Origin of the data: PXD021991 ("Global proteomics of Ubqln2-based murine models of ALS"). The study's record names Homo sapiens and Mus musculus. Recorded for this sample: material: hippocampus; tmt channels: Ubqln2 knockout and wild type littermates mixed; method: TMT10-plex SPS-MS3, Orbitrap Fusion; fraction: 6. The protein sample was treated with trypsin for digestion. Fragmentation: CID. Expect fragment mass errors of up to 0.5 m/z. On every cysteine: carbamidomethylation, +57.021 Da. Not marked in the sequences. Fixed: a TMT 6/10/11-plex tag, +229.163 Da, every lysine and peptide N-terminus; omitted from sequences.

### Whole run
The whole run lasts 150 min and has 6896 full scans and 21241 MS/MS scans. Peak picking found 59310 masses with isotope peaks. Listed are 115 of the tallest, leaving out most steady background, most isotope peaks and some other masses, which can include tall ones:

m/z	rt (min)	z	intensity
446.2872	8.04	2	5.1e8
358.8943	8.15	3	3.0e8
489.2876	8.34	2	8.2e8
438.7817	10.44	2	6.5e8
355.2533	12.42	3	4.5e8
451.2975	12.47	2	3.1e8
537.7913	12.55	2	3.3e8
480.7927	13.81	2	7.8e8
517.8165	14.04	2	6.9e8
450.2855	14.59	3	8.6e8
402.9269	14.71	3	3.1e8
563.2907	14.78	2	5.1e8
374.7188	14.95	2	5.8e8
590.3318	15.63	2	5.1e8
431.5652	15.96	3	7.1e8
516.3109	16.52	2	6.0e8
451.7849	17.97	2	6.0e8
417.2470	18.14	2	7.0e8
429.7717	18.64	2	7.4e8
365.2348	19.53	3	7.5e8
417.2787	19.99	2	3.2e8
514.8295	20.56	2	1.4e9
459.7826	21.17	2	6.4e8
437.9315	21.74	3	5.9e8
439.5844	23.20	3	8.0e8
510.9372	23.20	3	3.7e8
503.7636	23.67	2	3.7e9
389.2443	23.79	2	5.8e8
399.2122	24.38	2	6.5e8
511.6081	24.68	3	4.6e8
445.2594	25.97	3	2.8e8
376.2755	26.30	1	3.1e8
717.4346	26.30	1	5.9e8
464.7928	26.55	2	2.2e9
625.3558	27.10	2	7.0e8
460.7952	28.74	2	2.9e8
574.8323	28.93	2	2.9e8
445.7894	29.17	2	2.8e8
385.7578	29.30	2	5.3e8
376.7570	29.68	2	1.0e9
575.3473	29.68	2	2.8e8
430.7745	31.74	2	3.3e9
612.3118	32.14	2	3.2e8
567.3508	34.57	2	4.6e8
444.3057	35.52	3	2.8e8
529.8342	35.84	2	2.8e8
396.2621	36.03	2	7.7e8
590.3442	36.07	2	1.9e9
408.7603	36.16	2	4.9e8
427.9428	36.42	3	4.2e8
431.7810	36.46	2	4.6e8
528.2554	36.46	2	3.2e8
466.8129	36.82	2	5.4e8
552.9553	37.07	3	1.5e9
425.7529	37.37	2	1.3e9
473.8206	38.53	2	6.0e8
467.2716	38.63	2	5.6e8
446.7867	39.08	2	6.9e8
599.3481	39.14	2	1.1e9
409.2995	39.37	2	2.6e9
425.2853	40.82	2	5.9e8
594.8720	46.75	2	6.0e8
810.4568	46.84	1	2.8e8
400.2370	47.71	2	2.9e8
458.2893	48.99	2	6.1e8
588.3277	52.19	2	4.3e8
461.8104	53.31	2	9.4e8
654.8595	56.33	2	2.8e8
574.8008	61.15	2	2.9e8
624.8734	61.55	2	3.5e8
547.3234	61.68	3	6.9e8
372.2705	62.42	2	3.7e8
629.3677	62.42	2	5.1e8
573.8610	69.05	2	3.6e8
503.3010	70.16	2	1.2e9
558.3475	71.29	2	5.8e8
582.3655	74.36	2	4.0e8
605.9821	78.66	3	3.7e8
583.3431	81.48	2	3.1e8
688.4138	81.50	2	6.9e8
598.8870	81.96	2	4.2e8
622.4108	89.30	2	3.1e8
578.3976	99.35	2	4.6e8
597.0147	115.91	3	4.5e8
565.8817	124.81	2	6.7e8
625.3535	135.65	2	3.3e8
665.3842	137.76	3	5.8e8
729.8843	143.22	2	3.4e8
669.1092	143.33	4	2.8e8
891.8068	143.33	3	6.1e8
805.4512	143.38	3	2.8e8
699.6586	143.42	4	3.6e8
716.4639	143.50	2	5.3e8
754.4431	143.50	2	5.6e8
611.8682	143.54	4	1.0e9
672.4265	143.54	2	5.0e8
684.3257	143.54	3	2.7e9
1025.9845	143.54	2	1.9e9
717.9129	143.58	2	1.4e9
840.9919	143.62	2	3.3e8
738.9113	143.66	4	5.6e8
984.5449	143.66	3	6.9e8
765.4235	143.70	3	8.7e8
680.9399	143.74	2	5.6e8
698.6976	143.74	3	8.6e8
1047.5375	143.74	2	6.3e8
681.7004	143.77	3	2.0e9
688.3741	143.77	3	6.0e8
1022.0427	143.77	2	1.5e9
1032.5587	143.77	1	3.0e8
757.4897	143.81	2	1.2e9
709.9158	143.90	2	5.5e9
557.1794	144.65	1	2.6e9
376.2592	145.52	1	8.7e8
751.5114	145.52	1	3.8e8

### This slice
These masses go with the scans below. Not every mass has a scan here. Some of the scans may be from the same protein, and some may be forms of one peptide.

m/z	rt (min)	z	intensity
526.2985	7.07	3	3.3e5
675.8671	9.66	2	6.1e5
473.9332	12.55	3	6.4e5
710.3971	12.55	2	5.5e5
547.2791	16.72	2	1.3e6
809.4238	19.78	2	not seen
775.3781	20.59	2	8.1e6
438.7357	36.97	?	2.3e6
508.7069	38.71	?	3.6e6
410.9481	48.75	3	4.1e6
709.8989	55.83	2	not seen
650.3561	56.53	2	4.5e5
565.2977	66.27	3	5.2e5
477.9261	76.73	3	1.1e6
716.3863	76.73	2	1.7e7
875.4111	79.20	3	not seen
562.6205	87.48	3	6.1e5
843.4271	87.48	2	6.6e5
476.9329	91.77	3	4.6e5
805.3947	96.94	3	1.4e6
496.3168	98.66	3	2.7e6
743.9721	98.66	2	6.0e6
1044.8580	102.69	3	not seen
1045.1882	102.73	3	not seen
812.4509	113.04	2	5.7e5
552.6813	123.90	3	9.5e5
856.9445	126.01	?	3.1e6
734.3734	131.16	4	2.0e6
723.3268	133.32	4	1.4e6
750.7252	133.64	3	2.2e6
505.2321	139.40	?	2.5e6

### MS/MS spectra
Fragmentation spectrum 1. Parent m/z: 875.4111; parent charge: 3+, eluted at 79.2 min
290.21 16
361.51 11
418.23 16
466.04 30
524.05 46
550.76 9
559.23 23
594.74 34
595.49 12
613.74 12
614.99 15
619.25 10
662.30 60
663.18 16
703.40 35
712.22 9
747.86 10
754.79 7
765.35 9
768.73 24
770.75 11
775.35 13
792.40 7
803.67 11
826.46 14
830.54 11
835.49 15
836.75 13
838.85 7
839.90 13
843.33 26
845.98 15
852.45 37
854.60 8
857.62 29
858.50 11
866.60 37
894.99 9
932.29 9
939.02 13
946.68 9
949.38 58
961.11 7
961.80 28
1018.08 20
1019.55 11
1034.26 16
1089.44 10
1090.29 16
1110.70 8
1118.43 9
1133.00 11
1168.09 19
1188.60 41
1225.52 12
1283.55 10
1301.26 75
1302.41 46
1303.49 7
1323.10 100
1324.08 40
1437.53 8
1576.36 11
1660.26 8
Assignment: MSQGDSNPAAIPHAAEDIQGDDR
How sure: 0.99
Other possibilities: none
Marked peaks:
| m/z | ion |
|---|---|
| 290.21 | y2 |
| 418.23 | b6 2+ |
| 594.74 | b10 2+ |
| 613.74 | y11 2+ |
| 662.30 | y12 2+ |
| 703.40 | y6 |
| 754.79 | y14 2+ |
| 768.73 | b13 2+ |
| 830.54 | b15-H2O 2+ |
| 835.49 | b6 |
| 838.85 | y16 2+ |
| 839.90 | b15 2+ |
| 939.02 | y18 2+ |
| 949.38 | b7 |
| 961.80 | b17 2+ |
| 1018.08 | b18 2+ |
| 1089.44 | y10 |
| 1110.70 | b20 2+ |
| 1133.00 | y22 2+ |
| 1168.09 | b21 2+ |
| 1188.60 | b10 |
| 1225.52 | b22 2+ |
| 1283.55 | b11-H2O |

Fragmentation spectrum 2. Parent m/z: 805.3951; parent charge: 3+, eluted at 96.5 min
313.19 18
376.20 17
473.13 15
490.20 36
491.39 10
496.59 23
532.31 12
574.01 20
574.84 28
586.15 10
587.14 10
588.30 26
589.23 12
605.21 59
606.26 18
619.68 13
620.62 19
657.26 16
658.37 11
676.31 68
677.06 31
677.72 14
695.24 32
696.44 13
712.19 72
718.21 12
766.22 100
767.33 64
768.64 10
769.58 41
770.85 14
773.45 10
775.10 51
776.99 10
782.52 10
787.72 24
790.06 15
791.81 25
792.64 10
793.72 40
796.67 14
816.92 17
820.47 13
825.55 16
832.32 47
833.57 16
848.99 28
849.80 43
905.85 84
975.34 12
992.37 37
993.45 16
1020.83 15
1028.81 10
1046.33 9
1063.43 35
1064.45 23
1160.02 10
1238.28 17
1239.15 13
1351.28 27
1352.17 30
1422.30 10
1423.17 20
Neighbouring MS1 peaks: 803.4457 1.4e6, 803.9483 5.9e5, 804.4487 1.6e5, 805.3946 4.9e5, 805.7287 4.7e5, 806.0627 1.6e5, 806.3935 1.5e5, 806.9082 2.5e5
Assignment: ACAYAPSGCAIACGGLDNK
How sure: 0.99
Other possibilities: none
Marked peaks:
| m/z | ion |
|---|---|
| 376.20 | y1 |
| 473.13 | y2-NH3 |
| 490.20 | y2 |
| 491.39 | y2 isotope |
| 496.59 | y7 2+ |
| 532.31 | y8 2+ or b3 |
| 605.21 | y3 |
| 606.26 | y3 isotope |
| 619.68 | b10 2+ |
| 676.31 | b11 2+ |
| 695.24 | b4 |
| 712.19 | b12 2+ |
| 718.21 | y4 |
| 766.22 | b5 |
| 767.33 | b5 isotope |
| 791.81 | b13 2+ |
| 820.47 | b14 2+ |
| 832.32 | y6 |
| 848.99 | b15 2+ |
| 905.85 | b16 2+ |
| 975.34 | y7-NH3 |
| 992.37 | y7 |
| 993.45 | y7 isotope |
| 1063.43 | y8 |
| 1064.45 | y8 isotope |
| 1238.28 | b10 |
| 1239.15 | b10 isotope |

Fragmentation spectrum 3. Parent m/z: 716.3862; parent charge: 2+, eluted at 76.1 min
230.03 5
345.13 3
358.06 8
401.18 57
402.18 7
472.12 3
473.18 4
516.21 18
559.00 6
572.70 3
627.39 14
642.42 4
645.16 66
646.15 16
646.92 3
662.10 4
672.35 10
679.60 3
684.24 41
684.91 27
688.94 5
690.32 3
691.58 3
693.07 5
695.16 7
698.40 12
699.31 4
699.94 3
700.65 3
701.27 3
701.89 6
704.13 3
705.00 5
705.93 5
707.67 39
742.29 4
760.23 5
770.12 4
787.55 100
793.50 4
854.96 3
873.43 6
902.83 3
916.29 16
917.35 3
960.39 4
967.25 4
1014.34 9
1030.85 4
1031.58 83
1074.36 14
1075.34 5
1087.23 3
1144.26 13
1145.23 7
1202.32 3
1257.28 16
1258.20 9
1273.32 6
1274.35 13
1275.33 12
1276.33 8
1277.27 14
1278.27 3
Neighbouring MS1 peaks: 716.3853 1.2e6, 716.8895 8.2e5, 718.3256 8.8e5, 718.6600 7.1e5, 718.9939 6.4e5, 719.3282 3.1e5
Assignment: QNSLDEDLIR
How sure: 0.99
Other possibilities: none
Marked peaks:
| m/z | ion |
|---|---|
| 358.06 | b1 |
| 401.18 | y3 |
| 402.18 | y3 isotope |
| 472.12 | b2 |
| 516.21 | y4 |
| 645.16 | y5 |
| 646.15 | y5 isotope |
| 672.35 | b4 |
| 707.67 | p-H2O 2+ |
| 742.29 | y6-H2O |
| 760.23 | y6 |
| 873.43 | y7 |
| 916.29 | b6 |
| 917.35 | b6 isotope |
| 960.39 | y8 |
| 1014.34 | b7-NH3 |
| 1074.36 | y9 |
| 1075.34 | y9 isotope |

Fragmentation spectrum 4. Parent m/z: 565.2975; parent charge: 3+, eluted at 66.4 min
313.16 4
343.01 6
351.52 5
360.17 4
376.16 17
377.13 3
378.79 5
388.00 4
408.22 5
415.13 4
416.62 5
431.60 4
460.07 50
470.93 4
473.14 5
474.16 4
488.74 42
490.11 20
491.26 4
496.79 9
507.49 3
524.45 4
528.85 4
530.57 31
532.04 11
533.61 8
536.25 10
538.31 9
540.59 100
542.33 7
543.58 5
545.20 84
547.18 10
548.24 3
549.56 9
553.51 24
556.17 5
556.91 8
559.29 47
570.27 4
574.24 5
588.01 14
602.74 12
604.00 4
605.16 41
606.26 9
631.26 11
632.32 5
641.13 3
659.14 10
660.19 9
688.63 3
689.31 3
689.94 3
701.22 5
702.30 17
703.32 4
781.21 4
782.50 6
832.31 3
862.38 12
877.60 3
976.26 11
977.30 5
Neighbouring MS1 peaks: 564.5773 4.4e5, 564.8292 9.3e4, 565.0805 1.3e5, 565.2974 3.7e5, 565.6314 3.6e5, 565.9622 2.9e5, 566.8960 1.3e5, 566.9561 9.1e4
Against scan 2, this peptide measures about 720.29 Da lighter. Shared peaks include that scan's y1, y3, y6 and y7 2+. Moved by the same mass, divided by the ion's charge: scan 2's b14 2+ to 460.07 (b7 2+ here), b15 2+ to 488.74 (b8 2+ here).
Assignment: GCAIACGGLDNK
How sure: 0.99
Other possibilities: none
Marked peaks:
| m/z | ion |
|---|---|
| 376.16 | y1 |
| 377.13 | y1 isotope |
| 416.62 | y6 2+ |
| 460.07 | b7 2+ |
| 488.74 | b8 2+ |
| 490.11 | y2 or a3 |
| 496.79 | y7 2+ |
| 532.04 | y8 2+ |
| 536.25 | b9-H2O 2+ |
| 545.20 | b9 2+ |
| 559.29 | p-H2O 3+ |
| 602.74 | b10 2+ |
| 605.16 | y3 |
| 606.26 | y3 isotope |
| 631.26 | b4 |
| 632.32 | b4 isotope |
| 702.30 | b5 |
| 703.32 | b5 isotope |
| 832.31 | y6 |
| 862.38 | b6 |
| 976.26 | b8 |
| 977.30 | b8 isotope |

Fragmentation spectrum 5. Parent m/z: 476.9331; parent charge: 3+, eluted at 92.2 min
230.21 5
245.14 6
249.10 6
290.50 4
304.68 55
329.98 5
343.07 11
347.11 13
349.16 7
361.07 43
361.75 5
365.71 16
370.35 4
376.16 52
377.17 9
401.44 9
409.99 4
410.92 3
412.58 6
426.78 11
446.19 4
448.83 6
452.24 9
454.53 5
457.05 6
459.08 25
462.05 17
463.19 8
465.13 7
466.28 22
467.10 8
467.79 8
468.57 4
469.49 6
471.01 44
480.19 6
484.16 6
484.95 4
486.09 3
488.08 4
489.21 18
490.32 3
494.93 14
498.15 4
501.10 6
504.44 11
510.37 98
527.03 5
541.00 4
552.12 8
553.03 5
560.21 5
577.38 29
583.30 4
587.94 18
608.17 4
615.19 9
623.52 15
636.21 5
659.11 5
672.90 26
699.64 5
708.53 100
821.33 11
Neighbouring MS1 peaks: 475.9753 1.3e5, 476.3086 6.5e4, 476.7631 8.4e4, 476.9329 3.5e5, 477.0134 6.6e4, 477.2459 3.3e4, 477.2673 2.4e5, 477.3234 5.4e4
Assignment: LHQLMDLSSR
How sure: 0.98
Other possibilities: none
Marked peaks:
| m/z | ion |
|---|---|
| 304.68 | b3 2+ |
| 343.07 | b1 |
| 349.16 | y3 |
| 361.07 | b4 2+ |
| 426.78 | b5 2+ |
| 452.24 | a2 |
| 462.05 | y4 |
| 466.28 | y8-H2O 2+ |
| 471.01 | p-H2O 3+ |
| 480.19 | b2 |
| 484.16 | b6 2+ |
| 577.38 | y5 |
| 608.17 | b3 |
| 708.53 | y6 |
| 821.33 | y7 |

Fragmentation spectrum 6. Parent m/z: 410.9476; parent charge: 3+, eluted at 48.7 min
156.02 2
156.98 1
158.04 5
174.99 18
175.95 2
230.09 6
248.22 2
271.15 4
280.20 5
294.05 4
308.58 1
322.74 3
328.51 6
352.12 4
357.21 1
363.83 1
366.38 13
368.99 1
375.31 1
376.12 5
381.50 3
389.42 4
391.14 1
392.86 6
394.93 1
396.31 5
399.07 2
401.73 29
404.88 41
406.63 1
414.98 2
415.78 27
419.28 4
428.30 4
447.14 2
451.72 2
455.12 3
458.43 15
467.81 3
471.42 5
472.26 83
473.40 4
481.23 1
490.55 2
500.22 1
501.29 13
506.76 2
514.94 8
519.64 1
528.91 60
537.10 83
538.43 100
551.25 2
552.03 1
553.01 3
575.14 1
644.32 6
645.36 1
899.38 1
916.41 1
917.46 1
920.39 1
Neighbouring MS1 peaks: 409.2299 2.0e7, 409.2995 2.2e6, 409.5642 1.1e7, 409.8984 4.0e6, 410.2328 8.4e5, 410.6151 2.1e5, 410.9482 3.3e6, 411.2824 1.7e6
Assignment: KGSVILR
How sure: 0.99
Other possibilities: none
Marked peaks:
| m/z | ion |
|---|---|
| 158.04 | y1-NH3 |
| 174.99 | y1 |
| 271.15 | y2-NH3 |
| 366.38 | b3 2+ |
| 404.88 | p-H2O 3+ |
| 415.78 | b4 2+ |
| 472.26 | b5 2+ |
| 528.91 | b6 2+ |

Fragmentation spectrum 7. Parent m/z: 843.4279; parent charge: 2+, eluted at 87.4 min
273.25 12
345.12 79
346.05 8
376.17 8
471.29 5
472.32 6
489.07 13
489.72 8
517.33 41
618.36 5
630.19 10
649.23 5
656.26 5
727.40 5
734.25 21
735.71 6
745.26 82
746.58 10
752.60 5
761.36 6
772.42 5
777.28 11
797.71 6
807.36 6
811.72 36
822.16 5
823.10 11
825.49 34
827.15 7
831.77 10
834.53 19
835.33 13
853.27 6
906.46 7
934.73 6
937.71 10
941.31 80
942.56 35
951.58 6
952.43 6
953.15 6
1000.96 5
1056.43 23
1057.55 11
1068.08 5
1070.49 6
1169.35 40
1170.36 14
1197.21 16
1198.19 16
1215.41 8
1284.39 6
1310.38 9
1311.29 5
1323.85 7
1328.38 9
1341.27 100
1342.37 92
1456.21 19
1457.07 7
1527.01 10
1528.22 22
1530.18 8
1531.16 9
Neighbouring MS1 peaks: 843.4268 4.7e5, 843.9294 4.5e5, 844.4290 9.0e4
Assignment: N(deam)GDIDYCELK
How sure: 0.99
Other possibilities: none
Marked peaks:
| m/z | ion |
|---|---|
| 345.12 | b1 |
| 376.17 | y1 |
| 472.32 | y2-NH3 |
| 489.07 | a3 or y2 |
| 517.33 | b3 |
| 618.36 | y3 |
| 630.19 | b4 |
| 745.26 | b5 |
| 761.36 | y4-NH3 |
| 834.53 | p-H2O 2+ |
| 941.31 | y5 |
| 1056.43 | y6 |
| 1057.55 | y6 isotope |
| 1169.35 | y7 |
| 1170.36 | y7 isotope |
| 1197.21 | b8 |
| 1284.39 | y8 |
| 1310.38 | b9 |
| 1311.29 | b9 isotope |
| 1341.27 | y9 |
| 1342.37 | y9 isotope |

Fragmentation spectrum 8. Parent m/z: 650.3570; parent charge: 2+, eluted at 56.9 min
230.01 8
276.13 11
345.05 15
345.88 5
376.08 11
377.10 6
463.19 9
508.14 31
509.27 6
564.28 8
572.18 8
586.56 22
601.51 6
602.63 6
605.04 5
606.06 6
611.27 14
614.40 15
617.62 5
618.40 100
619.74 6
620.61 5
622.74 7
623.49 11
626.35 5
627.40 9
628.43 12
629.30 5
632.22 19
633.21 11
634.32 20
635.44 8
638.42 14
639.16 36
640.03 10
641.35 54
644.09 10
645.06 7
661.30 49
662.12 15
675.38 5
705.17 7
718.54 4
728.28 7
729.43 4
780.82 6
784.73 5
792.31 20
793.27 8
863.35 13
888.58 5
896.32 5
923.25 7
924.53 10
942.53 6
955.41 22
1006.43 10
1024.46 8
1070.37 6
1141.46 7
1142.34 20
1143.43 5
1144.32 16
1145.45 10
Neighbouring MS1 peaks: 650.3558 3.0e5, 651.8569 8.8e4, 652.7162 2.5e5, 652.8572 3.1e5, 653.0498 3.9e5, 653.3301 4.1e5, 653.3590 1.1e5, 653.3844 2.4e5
Assignment: DYMPTSK
How sure: 0.99
Other possibilities: none
Marked peaks:
| m/z | ion |
|---|---|
| 345.05 | b1 |
| 376.08 | y1 |
| 463.19 | y2 |
| 508.14 | b2 |
| 509.27 | b2 isotope |
| 564.28 | y3 |
| 611.27 | a3 |
| 639.16 | b3 |
| 640.03 | b3 isotope |
| 641.35 | p-H2O 2+ |
| 661.30 | y4 |
| 662.12 | y4 isotope |
| 792.31 | y5 |
| 793.27 | y5 isotope |
| 896.32 | a6 |
| 955.41 | y6 |

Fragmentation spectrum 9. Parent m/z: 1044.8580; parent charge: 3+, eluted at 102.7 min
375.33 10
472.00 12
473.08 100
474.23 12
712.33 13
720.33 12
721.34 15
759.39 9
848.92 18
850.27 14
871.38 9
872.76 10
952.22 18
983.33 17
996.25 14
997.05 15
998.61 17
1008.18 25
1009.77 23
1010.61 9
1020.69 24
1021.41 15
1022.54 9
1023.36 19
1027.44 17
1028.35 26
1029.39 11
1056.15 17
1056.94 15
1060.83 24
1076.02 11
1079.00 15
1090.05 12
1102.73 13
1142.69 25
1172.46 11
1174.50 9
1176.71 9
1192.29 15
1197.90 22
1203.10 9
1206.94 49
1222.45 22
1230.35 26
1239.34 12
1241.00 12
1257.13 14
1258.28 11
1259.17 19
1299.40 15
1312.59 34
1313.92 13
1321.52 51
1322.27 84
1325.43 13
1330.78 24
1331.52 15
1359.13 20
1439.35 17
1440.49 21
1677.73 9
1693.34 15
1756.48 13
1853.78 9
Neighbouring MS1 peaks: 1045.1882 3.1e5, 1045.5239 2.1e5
Assignment: ELDSQQQNGPIDAENSQAQETFPK
How sure: 0.90
Other possibilities: none
Marked peaks:
| m/z | ion |
|---|---|
| 473.08 | y2 |
| 474.23 | y2 isotope |
| 721.34 | y4 |
| 850.27 | y5 |
| 1172.46 | b8 |
| 1206.94 | b20 2+ |
| 1230.35 | y20 2+ |
| 1257.13 | b21 2+ |
| 1321.52 | b22-H2O 2+ |
| 1330.78 | b22 2+ |
| 1331.52 | y22 2+ |

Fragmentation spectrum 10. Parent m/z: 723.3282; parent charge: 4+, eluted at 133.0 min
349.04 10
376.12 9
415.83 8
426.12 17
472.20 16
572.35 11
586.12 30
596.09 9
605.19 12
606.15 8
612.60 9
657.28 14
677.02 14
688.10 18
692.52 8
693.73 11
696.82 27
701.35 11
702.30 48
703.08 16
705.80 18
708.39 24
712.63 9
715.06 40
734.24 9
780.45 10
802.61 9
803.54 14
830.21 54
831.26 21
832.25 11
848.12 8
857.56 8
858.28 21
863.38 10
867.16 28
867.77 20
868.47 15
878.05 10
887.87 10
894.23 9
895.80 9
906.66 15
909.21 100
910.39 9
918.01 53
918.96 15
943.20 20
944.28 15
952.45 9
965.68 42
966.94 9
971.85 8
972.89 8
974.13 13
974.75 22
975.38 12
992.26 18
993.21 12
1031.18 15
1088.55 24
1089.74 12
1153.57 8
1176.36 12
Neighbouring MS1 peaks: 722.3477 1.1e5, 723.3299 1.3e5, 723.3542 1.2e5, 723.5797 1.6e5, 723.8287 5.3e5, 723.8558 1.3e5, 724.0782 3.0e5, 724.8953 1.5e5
Assignment: MEDEEELAHQYETIIDECGHGR
How sure: 0.99
Other possibilities: none
Marked peaks:
| m/z | ion |
|---|---|
| 426.12 | y4 |
| 472.20 | y8 2+ or b2-H2O |
| 586.12 | y5 |
| 605.19 | b3 |
| 657.28 | b9 2+ |
| 715.06 | y6 |
| 734.24 | b4 |
| 830.21 | y7 |
| 831.26 | y7 isotope |
| 858.28 | y14 2+ or b12-H2O 2+ |
| 867.77 | b12 2+ |
| 909.21 | b13-H2O 2+ or b13-NH3 2+ |
| 918.01 | b13 2+ |
| 943.20 | y8 |
| 944.28 | y8 isotope |
| 992.26 | b6 |
| 993.21 | b6 isotope |
| 1088.55 | b16 2+ |
| 1176.36 | b8 |

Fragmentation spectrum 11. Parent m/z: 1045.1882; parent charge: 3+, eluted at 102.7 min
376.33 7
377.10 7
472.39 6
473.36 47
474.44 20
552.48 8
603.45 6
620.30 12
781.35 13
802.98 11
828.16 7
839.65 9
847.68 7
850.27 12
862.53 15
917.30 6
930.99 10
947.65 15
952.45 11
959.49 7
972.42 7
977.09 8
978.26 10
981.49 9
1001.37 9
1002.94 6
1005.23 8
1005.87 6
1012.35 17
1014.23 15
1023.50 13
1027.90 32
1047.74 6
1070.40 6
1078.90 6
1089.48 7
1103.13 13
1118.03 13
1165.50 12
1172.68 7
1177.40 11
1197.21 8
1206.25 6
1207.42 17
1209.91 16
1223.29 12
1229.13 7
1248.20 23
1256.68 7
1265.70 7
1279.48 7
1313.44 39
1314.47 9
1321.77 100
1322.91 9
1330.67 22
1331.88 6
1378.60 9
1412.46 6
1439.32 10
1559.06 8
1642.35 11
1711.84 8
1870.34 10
Assignment: ELDSQQQNGPIDAENSQAQETFPK isolated at M+1
How sure: 0.80
Other possibilities: ELDSQQQN(deam)GPIDAENSQAQETFPK 0.05
Marked peaks, taking the likeliest candidate:
| m/z | ion |
|---|---|
| 376.33 | y1 |
| 472.39 | b2 |
| 473.36 | y2 |
| 474.44 | y2 isotope |
| 620.30 | y3 |
| 781.35 | y12-NH3 2+ or y12-H2O 2+ |
| 847.68 | y13 2+ |
| 850.27 | y5 |
| 952.45 | y15 2+ |
| 978.26 | y6 or b16 2+ |
| 981.49 | y16 2+ |
| 1172.68 | b8 |
| 1177.40 | y8 |
| 1248.20 | b21-H2O 2+ |
| 1321.77 | b22-H2O 2+ |
| 1330.67 | b22 2+ |
| 1378.60 | y10 |

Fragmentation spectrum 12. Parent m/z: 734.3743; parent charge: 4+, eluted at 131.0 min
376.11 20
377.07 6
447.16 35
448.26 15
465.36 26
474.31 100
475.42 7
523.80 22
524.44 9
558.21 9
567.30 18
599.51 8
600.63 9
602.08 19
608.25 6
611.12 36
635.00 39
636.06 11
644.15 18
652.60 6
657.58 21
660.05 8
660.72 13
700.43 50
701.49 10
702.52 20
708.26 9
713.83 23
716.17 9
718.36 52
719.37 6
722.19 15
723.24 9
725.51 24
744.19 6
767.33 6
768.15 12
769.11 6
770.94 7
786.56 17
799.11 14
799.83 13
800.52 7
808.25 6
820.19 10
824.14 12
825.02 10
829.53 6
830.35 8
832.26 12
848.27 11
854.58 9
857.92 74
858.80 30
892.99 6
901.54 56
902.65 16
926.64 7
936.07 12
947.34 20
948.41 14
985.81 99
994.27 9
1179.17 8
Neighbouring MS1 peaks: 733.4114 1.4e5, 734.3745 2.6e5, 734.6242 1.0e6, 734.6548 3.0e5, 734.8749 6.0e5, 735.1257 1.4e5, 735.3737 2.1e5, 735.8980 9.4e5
Assignment: PGSNCSPAQSALSEVSSVPTNGMAK
How sure: 0.90
Other possibilities: none
Marked peaks:
| m/z | ion |
|---|---|
| 376.11 | y1 |
| 377.07 | y1 isotope |
| 447.16 | y2 |
| 448.26 | y2 isotope |
| 474.31 | y7 2+ |
| 523.80 | y8 2+ |
| 567.30 | y9 2+ or b4-H2O |
| 608.25 | b10 2+ |
| 635.00 | y4 |
| 636.06 | y4 isotope |
| 700.43 | b12 2+ |
| 768.15 | y13 2+ |
| 808.25 | b14 2+ |
| 832.26 | b6 |
| 857.92 | b15 2+ |
| 901.54 | b16 2+ |
| 947.34 | y7 |
| 948.41 | y7 isotope |
| 1179.17 | b22 2+ |

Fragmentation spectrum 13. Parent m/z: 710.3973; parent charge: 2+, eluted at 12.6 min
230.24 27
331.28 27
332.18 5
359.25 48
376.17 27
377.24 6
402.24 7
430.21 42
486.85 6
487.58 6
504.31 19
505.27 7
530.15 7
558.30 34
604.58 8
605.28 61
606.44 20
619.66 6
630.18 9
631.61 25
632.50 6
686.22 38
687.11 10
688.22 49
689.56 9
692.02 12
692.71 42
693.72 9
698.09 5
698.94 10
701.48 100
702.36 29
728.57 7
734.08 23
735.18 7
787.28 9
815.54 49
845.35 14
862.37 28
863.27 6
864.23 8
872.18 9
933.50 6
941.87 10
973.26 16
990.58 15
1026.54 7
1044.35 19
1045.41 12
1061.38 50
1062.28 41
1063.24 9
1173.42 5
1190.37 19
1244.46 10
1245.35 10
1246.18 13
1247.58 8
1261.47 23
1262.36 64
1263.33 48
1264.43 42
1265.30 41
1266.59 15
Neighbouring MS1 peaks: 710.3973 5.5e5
Assignment: EAQQETQK
How sure: 0.99
Other possibilities: none
Marked peaks:
| m/z | ion |
|---|---|
| 331.28 | a1 |
| 359.25 | b1 |
| 376.17 | y1 |
| 377.24 | y1 isotope |
| 402.24 | a2 |
| 430.21 | b2 |
| 486.85 | y6-H2O 2+ |
| 504.31 | y2 |
| 505.27 | y2 isotope |
| 530.15 | a3 |
| 558.30 | b3 |
| 605.28 | y3 |
| 606.44 | y3 isotope |
| 686.22 | b4 |
| 687.11 | b4 isotope |
| 701.48 | p-H2O 2+ |
| 787.28 | a5 |
| 815.54 | b5 |
| 845.35 | y5-NH3 |
| 862.37 | y5 |
| 863.27 | y5 isotope |
| 990.58 | y6 |
| 1026.54 | b7-H2O |
| 1044.35 | b7 |
| 1045.41 | b7 isotope |
| 1061.38 | y7 |
| 1062.28 | y7 isotope |

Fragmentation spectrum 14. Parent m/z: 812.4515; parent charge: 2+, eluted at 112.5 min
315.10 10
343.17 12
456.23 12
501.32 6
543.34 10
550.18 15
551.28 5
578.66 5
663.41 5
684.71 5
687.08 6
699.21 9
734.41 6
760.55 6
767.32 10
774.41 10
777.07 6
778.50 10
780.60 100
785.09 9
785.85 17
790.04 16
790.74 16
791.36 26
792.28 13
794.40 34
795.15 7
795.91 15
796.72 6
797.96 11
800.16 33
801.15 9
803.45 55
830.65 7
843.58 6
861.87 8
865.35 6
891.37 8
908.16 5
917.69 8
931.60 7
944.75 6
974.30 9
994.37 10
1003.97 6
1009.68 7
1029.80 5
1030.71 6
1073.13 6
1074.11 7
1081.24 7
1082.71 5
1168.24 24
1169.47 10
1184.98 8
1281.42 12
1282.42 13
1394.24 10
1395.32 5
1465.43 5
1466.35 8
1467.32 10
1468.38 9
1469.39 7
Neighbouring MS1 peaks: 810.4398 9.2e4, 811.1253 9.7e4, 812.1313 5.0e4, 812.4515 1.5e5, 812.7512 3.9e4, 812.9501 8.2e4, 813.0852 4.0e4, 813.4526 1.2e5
Assignment: LLSSSLTTGCSLR
How sure: 0.99
Other possibilities: none
Marked peaks:
| m/z | ion |
|---|---|
| 315.10 | a1 |
| 343.17 | b1 |
| 456.23 | b2 |
| 543.34 | b3 |
| 699.21 | b5-H2O |
| 794.40 | y7 |
| 803.45 | p-H2O 2+ |
| 830.65 | b6 |
| 931.60 | b7 |
| 994.37 | y9 |
| 1168.24 | y11 |
| 1281.42 | y12 |

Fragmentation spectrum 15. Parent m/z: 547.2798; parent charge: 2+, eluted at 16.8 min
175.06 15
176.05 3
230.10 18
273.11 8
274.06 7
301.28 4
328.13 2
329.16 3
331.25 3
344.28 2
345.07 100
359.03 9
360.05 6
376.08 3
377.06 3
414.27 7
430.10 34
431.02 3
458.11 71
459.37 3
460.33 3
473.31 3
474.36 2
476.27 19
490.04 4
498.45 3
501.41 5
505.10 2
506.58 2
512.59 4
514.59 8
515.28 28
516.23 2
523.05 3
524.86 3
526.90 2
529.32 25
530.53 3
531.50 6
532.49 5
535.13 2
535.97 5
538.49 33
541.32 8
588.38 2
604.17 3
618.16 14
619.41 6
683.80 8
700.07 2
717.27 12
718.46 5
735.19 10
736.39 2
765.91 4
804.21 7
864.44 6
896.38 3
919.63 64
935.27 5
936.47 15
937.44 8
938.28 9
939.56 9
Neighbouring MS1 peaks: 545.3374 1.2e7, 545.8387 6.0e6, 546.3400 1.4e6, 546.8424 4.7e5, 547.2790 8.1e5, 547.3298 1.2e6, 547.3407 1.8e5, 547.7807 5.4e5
Assignment: EMQVSDR
How sure: 0.99
Other possibilities: none
Marked peaks:
| m/z | ion |
|---|---|
| 175.06 | y1 |
| 273.11 | y2-NH3 |
| 359.03 | b1 |
| 476.27 | y4 |
| 490.04 | b2 |
| 538.49 | p-H2O 2+ |
| 604.17 | y5 |
| 618.16 | b3 |
| 717.27 | b4 |
| 718.46 | b4 isotope |
| 735.19 | y6 |
| 804.21 | b5 |

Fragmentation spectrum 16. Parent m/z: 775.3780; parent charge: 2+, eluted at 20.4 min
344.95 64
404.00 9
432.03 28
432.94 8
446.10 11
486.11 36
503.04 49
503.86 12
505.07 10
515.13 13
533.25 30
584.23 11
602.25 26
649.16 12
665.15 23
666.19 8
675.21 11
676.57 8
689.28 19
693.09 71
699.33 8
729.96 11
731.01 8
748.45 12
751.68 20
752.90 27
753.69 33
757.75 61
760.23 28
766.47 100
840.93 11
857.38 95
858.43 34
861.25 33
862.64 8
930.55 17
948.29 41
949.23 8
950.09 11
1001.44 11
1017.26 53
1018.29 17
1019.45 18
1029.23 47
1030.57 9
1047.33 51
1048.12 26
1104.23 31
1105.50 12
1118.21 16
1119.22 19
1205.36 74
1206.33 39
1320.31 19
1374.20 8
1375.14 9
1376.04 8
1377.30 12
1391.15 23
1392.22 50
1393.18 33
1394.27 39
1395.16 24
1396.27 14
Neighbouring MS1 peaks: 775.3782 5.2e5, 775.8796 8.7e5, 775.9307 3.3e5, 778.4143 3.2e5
Assignment: DSTCPASVGPSSR
How sure: 0.99
Other possibilities: none
Marked peaks:
| m/z | ion |
|---|---|
| 344.95 | b1 |
| 404.00 | a2 |
| 432.03 | b2 |
| 432.94 | b2 isotope |
| 446.10 | y4 |
| 486.11 | y5-NH3 |
| 503.04 | y5 |
| 503.86 | y5 isotope |
| 515.13 | b3-H2O |
| 533.25 | b3 |
| 602.25 | y6 |
| 665.15 | a4 |
| 675.21 | b4-H2O |
| 689.28 | y7 |
| 693.09 | b4 |
| 760.23 | y8 |
| 766.47 | p-H2O 2+ |
| 857.38 | y9 |
| 858.43 | y9 isotope |
| 861.25 | b6 |
| 948.29 | b7 |
| 949.23 | b7 isotope |
| 1017.26 | y10 |
| 1018.29 | y10 isotope |
| 1047.33 | b8 |
| 1104.23 | b9 |
| 1118.21 | y11 |
| 1205.36 | y12 |
| 1206.33 | y12 isotope |

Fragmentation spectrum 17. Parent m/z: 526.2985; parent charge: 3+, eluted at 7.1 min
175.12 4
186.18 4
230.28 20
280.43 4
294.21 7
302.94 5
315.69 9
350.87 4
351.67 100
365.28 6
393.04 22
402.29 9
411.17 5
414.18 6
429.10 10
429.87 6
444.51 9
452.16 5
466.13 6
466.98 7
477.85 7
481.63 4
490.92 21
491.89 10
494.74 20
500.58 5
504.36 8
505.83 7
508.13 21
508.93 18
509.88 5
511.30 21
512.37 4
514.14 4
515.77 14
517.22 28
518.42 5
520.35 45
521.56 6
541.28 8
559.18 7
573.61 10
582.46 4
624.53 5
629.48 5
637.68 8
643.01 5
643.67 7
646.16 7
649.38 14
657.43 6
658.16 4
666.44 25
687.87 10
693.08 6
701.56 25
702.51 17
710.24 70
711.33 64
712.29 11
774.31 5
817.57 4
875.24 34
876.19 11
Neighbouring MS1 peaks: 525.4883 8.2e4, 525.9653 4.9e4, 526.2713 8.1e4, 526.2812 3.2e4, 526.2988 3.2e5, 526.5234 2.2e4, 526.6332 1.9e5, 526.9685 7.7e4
Assignment: KDTQSQQGAR
How sure: 0.99
Other possibilities: none
Marked peaks:
| m/z | ion |
|---|---|
| 175.12 | y1 |
| 351.67 | b2 2+ |
| 402.29 | b3 2+ |
| 414.18 | y4-NH3 |
| 520.35 | p-H2O 3+ |
| 666.44 | b8 2+ |
| 774.31 | y7 |
| 875.24 | y8 |
| 876.19 | y8 isotope |

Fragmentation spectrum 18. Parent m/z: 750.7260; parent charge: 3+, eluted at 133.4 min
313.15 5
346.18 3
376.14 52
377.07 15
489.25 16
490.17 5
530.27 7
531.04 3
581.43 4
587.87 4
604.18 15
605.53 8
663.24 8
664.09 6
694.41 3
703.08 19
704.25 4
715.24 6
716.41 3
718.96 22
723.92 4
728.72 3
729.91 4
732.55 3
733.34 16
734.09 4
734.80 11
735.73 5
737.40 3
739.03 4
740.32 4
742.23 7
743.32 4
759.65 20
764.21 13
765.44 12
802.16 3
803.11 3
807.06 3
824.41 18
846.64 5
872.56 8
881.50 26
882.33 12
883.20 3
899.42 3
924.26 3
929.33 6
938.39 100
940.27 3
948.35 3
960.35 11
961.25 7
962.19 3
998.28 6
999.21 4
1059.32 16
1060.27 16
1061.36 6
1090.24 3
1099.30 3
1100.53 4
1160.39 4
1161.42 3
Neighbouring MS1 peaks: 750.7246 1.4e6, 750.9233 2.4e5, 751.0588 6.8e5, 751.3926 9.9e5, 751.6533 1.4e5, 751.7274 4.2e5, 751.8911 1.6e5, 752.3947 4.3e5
Assignment: CGSETPVVTDELEDLK
How sure: 0.99
Other possibilities: none
Marked peaks:
| m/z | ion |
|---|---|
| 376.14 | y1 |
| 377.07 | y1 isotope |
| 489.25 | y2 |
| 490.17 | y2 isotope |
| 530.27 | b8 2+ |
| 604.18 | y3 |
| 663.24 | b4 |
| 703.08 | b11 2+ |
| 733.34 | y4 |
| 734.80 | y11-H2O 2+ |
| 759.65 | b12 2+ |
| 764.21 | b5 |
| 872.56 | b14-H2O 2+ |
| 881.50 | b14 2+ |
| 938.39 | b15 2+ |
| 960.35 | b7 |
| 961.25 | b7 isotope |
| 1059.32 | b8 |
| 1160.39 | b9 |
| 1161.42 | b9 isotope |

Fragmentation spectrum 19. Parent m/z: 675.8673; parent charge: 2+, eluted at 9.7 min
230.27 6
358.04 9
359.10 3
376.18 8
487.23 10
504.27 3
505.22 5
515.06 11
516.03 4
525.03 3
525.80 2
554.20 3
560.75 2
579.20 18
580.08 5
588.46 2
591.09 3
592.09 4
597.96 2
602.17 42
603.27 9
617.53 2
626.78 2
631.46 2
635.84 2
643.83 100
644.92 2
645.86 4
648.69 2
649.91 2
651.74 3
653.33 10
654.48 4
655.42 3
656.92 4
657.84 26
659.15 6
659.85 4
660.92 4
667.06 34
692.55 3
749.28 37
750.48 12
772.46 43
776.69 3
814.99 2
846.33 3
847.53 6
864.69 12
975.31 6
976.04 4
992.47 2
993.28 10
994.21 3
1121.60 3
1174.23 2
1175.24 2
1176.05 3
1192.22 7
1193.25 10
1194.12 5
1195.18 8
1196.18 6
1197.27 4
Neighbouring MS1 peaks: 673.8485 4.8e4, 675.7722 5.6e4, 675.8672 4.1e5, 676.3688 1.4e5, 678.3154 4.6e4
Assignment: QEDGTSQK
How sure: 0.99
Other possibilities: none
Marked peaks:
| m/z | ion |
|---|---|
| 358.04 | b1 |
| 376.18 | y1 |
| 487.23 | b2 |
| 504.27 | y2 |
| 591.09 | y3 |
| 602.17 | b3 |
| 603.27 | b3 isotope |
| 659.15 | b4 |
| 667.06 | p-H2O 2+ |
| 749.28 | y5 |
| 750.48 | y5 isotope |
| 846.33 | y6-H2O |
| 993.28 | y7 |
| 994.21 | y7 isotope |

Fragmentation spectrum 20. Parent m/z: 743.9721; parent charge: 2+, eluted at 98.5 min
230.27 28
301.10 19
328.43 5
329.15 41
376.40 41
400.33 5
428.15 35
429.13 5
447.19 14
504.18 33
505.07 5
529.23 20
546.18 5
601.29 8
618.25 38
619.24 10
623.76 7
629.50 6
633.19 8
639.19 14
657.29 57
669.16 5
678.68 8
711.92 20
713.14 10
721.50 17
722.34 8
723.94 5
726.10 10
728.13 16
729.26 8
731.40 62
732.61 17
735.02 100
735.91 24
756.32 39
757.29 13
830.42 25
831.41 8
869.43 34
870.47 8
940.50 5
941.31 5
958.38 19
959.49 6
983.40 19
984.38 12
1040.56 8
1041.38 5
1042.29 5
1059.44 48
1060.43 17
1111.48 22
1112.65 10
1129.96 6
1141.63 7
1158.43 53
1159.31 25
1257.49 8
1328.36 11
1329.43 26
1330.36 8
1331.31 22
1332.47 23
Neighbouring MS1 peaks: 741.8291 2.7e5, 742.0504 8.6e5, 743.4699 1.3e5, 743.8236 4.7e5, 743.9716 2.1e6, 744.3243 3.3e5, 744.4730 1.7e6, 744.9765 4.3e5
Assignment: VVTQVINGAK
How sure: 0.99
Other possibilities: none
Marked peaks:
| m/z | ion |
|---|---|
| 301.10 | a1 |
| 329.15 | b1 |
| 428.15 | b2 |
| 447.19 | y2 |
| 504.18 | y3 |
| 505.07 | y3 isotope |
| 529.23 | b3 |
| 601.29 | y4-NH3 |
| 618.25 | y4 |
| 619.24 | y4 isotope |
| 639.19 | b4-H2O |
| 657.29 | b4 |
| 731.40 | y5 |
| 735.02 | p-H2O 2+ |
| 756.32 | b5 |
| 757.29 | b5 isotope |
| 830.42 | y6 |
| 831.41 | y6 isotope |
| 869.43 | b6 |
| 870.47 | b6 isotope |
| 940.50 | y7-H2O |
| 958.38 | y7 |
| 959.49 | y7 isotope |
| 983.40 | b7 |
| 984.38 | b7 isotope |
| 1040.56 | b8 |
| 1041.38 | b8 isotope |
| 1059.44 | y8 |
| 1060.43 | y8 isotope |
| 1111.48 | b9 |
| 1112.65 | b9 isotope |
| 1141.63 | y9-NH3 |
| 1158.43 | y9 |
| 1159.31 | y9 isotope |

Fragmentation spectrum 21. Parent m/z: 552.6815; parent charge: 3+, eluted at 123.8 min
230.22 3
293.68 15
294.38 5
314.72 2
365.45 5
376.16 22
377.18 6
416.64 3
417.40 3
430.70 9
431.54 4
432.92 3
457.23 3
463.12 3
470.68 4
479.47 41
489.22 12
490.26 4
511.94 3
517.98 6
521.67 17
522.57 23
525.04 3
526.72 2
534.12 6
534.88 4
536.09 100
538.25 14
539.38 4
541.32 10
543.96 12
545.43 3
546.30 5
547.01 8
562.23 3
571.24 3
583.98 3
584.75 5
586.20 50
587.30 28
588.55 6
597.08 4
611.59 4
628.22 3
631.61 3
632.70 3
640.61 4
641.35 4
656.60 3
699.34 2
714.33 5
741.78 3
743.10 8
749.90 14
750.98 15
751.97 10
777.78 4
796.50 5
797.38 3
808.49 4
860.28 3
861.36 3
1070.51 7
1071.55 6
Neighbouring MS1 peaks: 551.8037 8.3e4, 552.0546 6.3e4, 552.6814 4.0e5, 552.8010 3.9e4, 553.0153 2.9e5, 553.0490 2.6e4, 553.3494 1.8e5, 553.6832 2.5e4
Assignment: LRETMPLPLK
How sure: 0.99
Other possibilities: none
Marked peaks:
| m/z | ion |
|---|---|
| 293.68 | y3 2+ |
| 376.16 | y1 |
| 377.18 | y1 isotope |
| 430.70 | b5 2+ |
| 479.47 | b6 2+ |
| 489.22 | y2 |
| 490.26 | y2 isotope |
| 536.09 | b7 2+ |
| 547.01 | p-H2O 3+ |
| 586.20 | y3 |
| 628.22 | b3 |
| 699.34 | y4 |
| 796.50 | y5 |
| 797.38 | y5 isotope |
| 860.28 | b5 |
| 1070.51 | b7 |
| 1071.55 | b7 isotope |

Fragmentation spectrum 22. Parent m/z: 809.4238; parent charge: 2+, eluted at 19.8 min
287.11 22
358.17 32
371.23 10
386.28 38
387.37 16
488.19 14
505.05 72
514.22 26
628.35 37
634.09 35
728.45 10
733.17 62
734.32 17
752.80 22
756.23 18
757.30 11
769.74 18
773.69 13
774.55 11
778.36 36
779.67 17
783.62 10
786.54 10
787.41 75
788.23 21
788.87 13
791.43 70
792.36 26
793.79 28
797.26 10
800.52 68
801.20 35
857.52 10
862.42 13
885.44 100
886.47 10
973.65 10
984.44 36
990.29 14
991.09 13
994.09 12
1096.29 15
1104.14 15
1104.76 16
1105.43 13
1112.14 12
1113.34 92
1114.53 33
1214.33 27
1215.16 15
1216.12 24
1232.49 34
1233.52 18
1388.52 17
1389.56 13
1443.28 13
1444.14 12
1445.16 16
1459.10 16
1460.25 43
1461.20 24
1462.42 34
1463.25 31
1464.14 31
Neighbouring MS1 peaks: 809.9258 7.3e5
Assignment: GVQNQEVETTGAR
How sure: 0.99
Other possibilities: none
Marked peaks:
| m/z | ion |
|---|---|
| 287.11 | b1 |
| 358.17 | a2 |
| 386.28 | b2 |
| 488.19 | y5-NH3 |
| 505.05 | y5 |
| 514.22 | b3 |
| 628.35 | b4 |
| 634.09 | y6 |
| 728.45 | a5 |
| 733.17 | y7 |
| 734.32 | y7 isotope |
| 756.23 | b5 |
| 757.30 | b5 isotope |
| 800.52 | p-H2O 2+ |
| 801.20 | p-NH3 2+ |
| 862.42 | y8 |
| 885.44 | b6 |
| 886.47 | b6 isotope |
| 984.44 | b7 |
| 990.29 | y9 |
| 1113.34 | b8 |
| 1114.53 | b8 isotope |
| 1232.49 | y11 |
| 1233.52 | y11 isotope |

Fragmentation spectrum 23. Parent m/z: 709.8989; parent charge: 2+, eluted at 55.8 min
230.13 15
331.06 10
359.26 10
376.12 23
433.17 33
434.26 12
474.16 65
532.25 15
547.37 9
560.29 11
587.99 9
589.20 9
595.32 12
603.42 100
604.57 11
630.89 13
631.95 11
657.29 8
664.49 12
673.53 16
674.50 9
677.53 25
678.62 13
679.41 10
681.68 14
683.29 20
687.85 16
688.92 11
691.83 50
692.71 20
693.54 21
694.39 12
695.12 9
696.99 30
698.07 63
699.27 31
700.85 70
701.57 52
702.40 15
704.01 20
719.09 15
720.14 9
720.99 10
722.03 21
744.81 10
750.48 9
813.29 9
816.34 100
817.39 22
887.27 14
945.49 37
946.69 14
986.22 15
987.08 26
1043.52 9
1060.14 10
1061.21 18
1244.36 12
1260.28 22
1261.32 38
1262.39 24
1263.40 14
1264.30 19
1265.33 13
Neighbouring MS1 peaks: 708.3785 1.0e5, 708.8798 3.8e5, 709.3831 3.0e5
Assignment: EDNIDAVGK
How sure: 0.99
Other possibilities: none
Marked peaks:
| m/z | ion |
|---|---|
| 331.06 | a1 |
| 359.26 | b1 or y1-NH3 |
| 376.12 | y1 |
| 433.17 | y2 |
| 434.26 | y2 isotope |
| 474.16 | b2 |
| 532.25 | y3 |
| 560.29 | a3 |
| 587.99 | b3 |
| 603.42 | y4 |
| 604.57 | y4 isotope |
| 683.29 | b4-H2O |
| 700.85 | p-H2O 2+ |
| 816.34 | b5 |
| 817.39 | b5 isotope |
| 887.27 | b6 |
| 945.49 | y7 |
| 1043.52 | b8 |

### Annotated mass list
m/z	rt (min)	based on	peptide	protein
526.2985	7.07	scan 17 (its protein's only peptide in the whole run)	KDTQSQQGAR	Abcc8 (rests on one peptide)
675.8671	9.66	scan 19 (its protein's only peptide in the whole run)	QEDGTSQK	Mertk (rests on one peptide)
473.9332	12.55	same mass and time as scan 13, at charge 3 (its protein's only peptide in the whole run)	EAQQETQK	Sh3bp5l (rests on one peptide)
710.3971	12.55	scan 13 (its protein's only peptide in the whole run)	EAQQETQK	Sh3bp5l (rests on one peptide)
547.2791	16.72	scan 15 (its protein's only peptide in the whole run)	EMQVSDR	Oprl1 (rests on one peptide)
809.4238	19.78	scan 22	GVQNQEVETTGAR	Btbd8
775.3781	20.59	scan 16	DSTCPASVGPSSR	Btbd8
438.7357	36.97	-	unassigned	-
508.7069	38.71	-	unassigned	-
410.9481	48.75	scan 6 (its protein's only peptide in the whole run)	KGSVILR	Dpp6 (rests on one peptide)
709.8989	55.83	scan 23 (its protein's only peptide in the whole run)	EDNIDAVGK	Pik3r3 (rests on one peptide)
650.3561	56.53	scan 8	DYMPTSK	Smg6
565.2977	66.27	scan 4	GCAIACGGLDNK	Gnb5
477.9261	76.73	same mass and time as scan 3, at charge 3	QNSLDEDLIR	Uba1
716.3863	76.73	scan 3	QNSLDEDLIR	Uba1
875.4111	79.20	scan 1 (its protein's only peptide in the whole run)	MSQGDSNPAAIPHAAEDIQGDDR	Pafah1b2 (rests on one peptide)
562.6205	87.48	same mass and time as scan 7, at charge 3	N(deam)GDIDYCELK	Nrxn3
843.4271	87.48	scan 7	N(deam)GDIDYCELK	Nrxn3
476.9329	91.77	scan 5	LHQLMDLSSR	Hspa12b
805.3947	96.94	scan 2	ACAYAPSGCAIACGGLDNK	Gnb5
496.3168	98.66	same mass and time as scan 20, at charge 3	VVTQVINGAK	Nrxn3
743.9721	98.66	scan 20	VVTQVINGAK	Nrxn3
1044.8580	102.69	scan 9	ELDSQQQNGPIDAENSQAQETFPK	Smg6
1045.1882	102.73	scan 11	ELDSQQQNGPIDAENSQAQETFPK isolated at M+1 (uncertain)	Smg6
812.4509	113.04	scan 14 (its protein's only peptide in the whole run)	LLSSSLTTGCSLR	Naa30 (rests on one peptide)
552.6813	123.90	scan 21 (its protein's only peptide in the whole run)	LRETMPLPLK	Rgs7bp (rests on one peptide)
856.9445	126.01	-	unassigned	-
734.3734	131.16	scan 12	PGSNCSPAQSALSEVSSVPTNGMAK	Uba1
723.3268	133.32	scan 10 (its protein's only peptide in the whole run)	MEDEEELAHQYETIIDECGHGR	Sv2b (rests on one peptide)
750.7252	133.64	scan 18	CGSETPVVTDELEDLK	Mon2
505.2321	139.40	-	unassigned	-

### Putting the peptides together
- Scans 2 and 4: 2 peptides of Guanine nucleotide-binding protein subunit beta-5 (Gnb5, P62881). These scans cover residues 152-170 of its 395 residues.
- Scans 3 and 12: 2 peptides of Ubiquitin-like modifier-activating enzyme 1 (Uba1, Q02053). These scans cover residues 19-43 and 375-384 of its 1058 residues.
- Scans 7 and 20: 2 peptides of Neurexin-3 (Nrxn3, Q6P9K9). These scans cover residues 851-860 and 975-984 of its 1571 residues.
- Scans 8, 9 and 11: 2 peptides of Telomerase-binding protein EST1A (Smg6, P61406). These scans cover residues 99-122 and 1369-1375 of its 1418 residues.
- Scans 16 and 22: 2 peptides of BTB/POZ domain-containing protein 8 (Btbd8, D3YUB6). These scans cover residues 670-682 and 706-718 of its 1751 residues.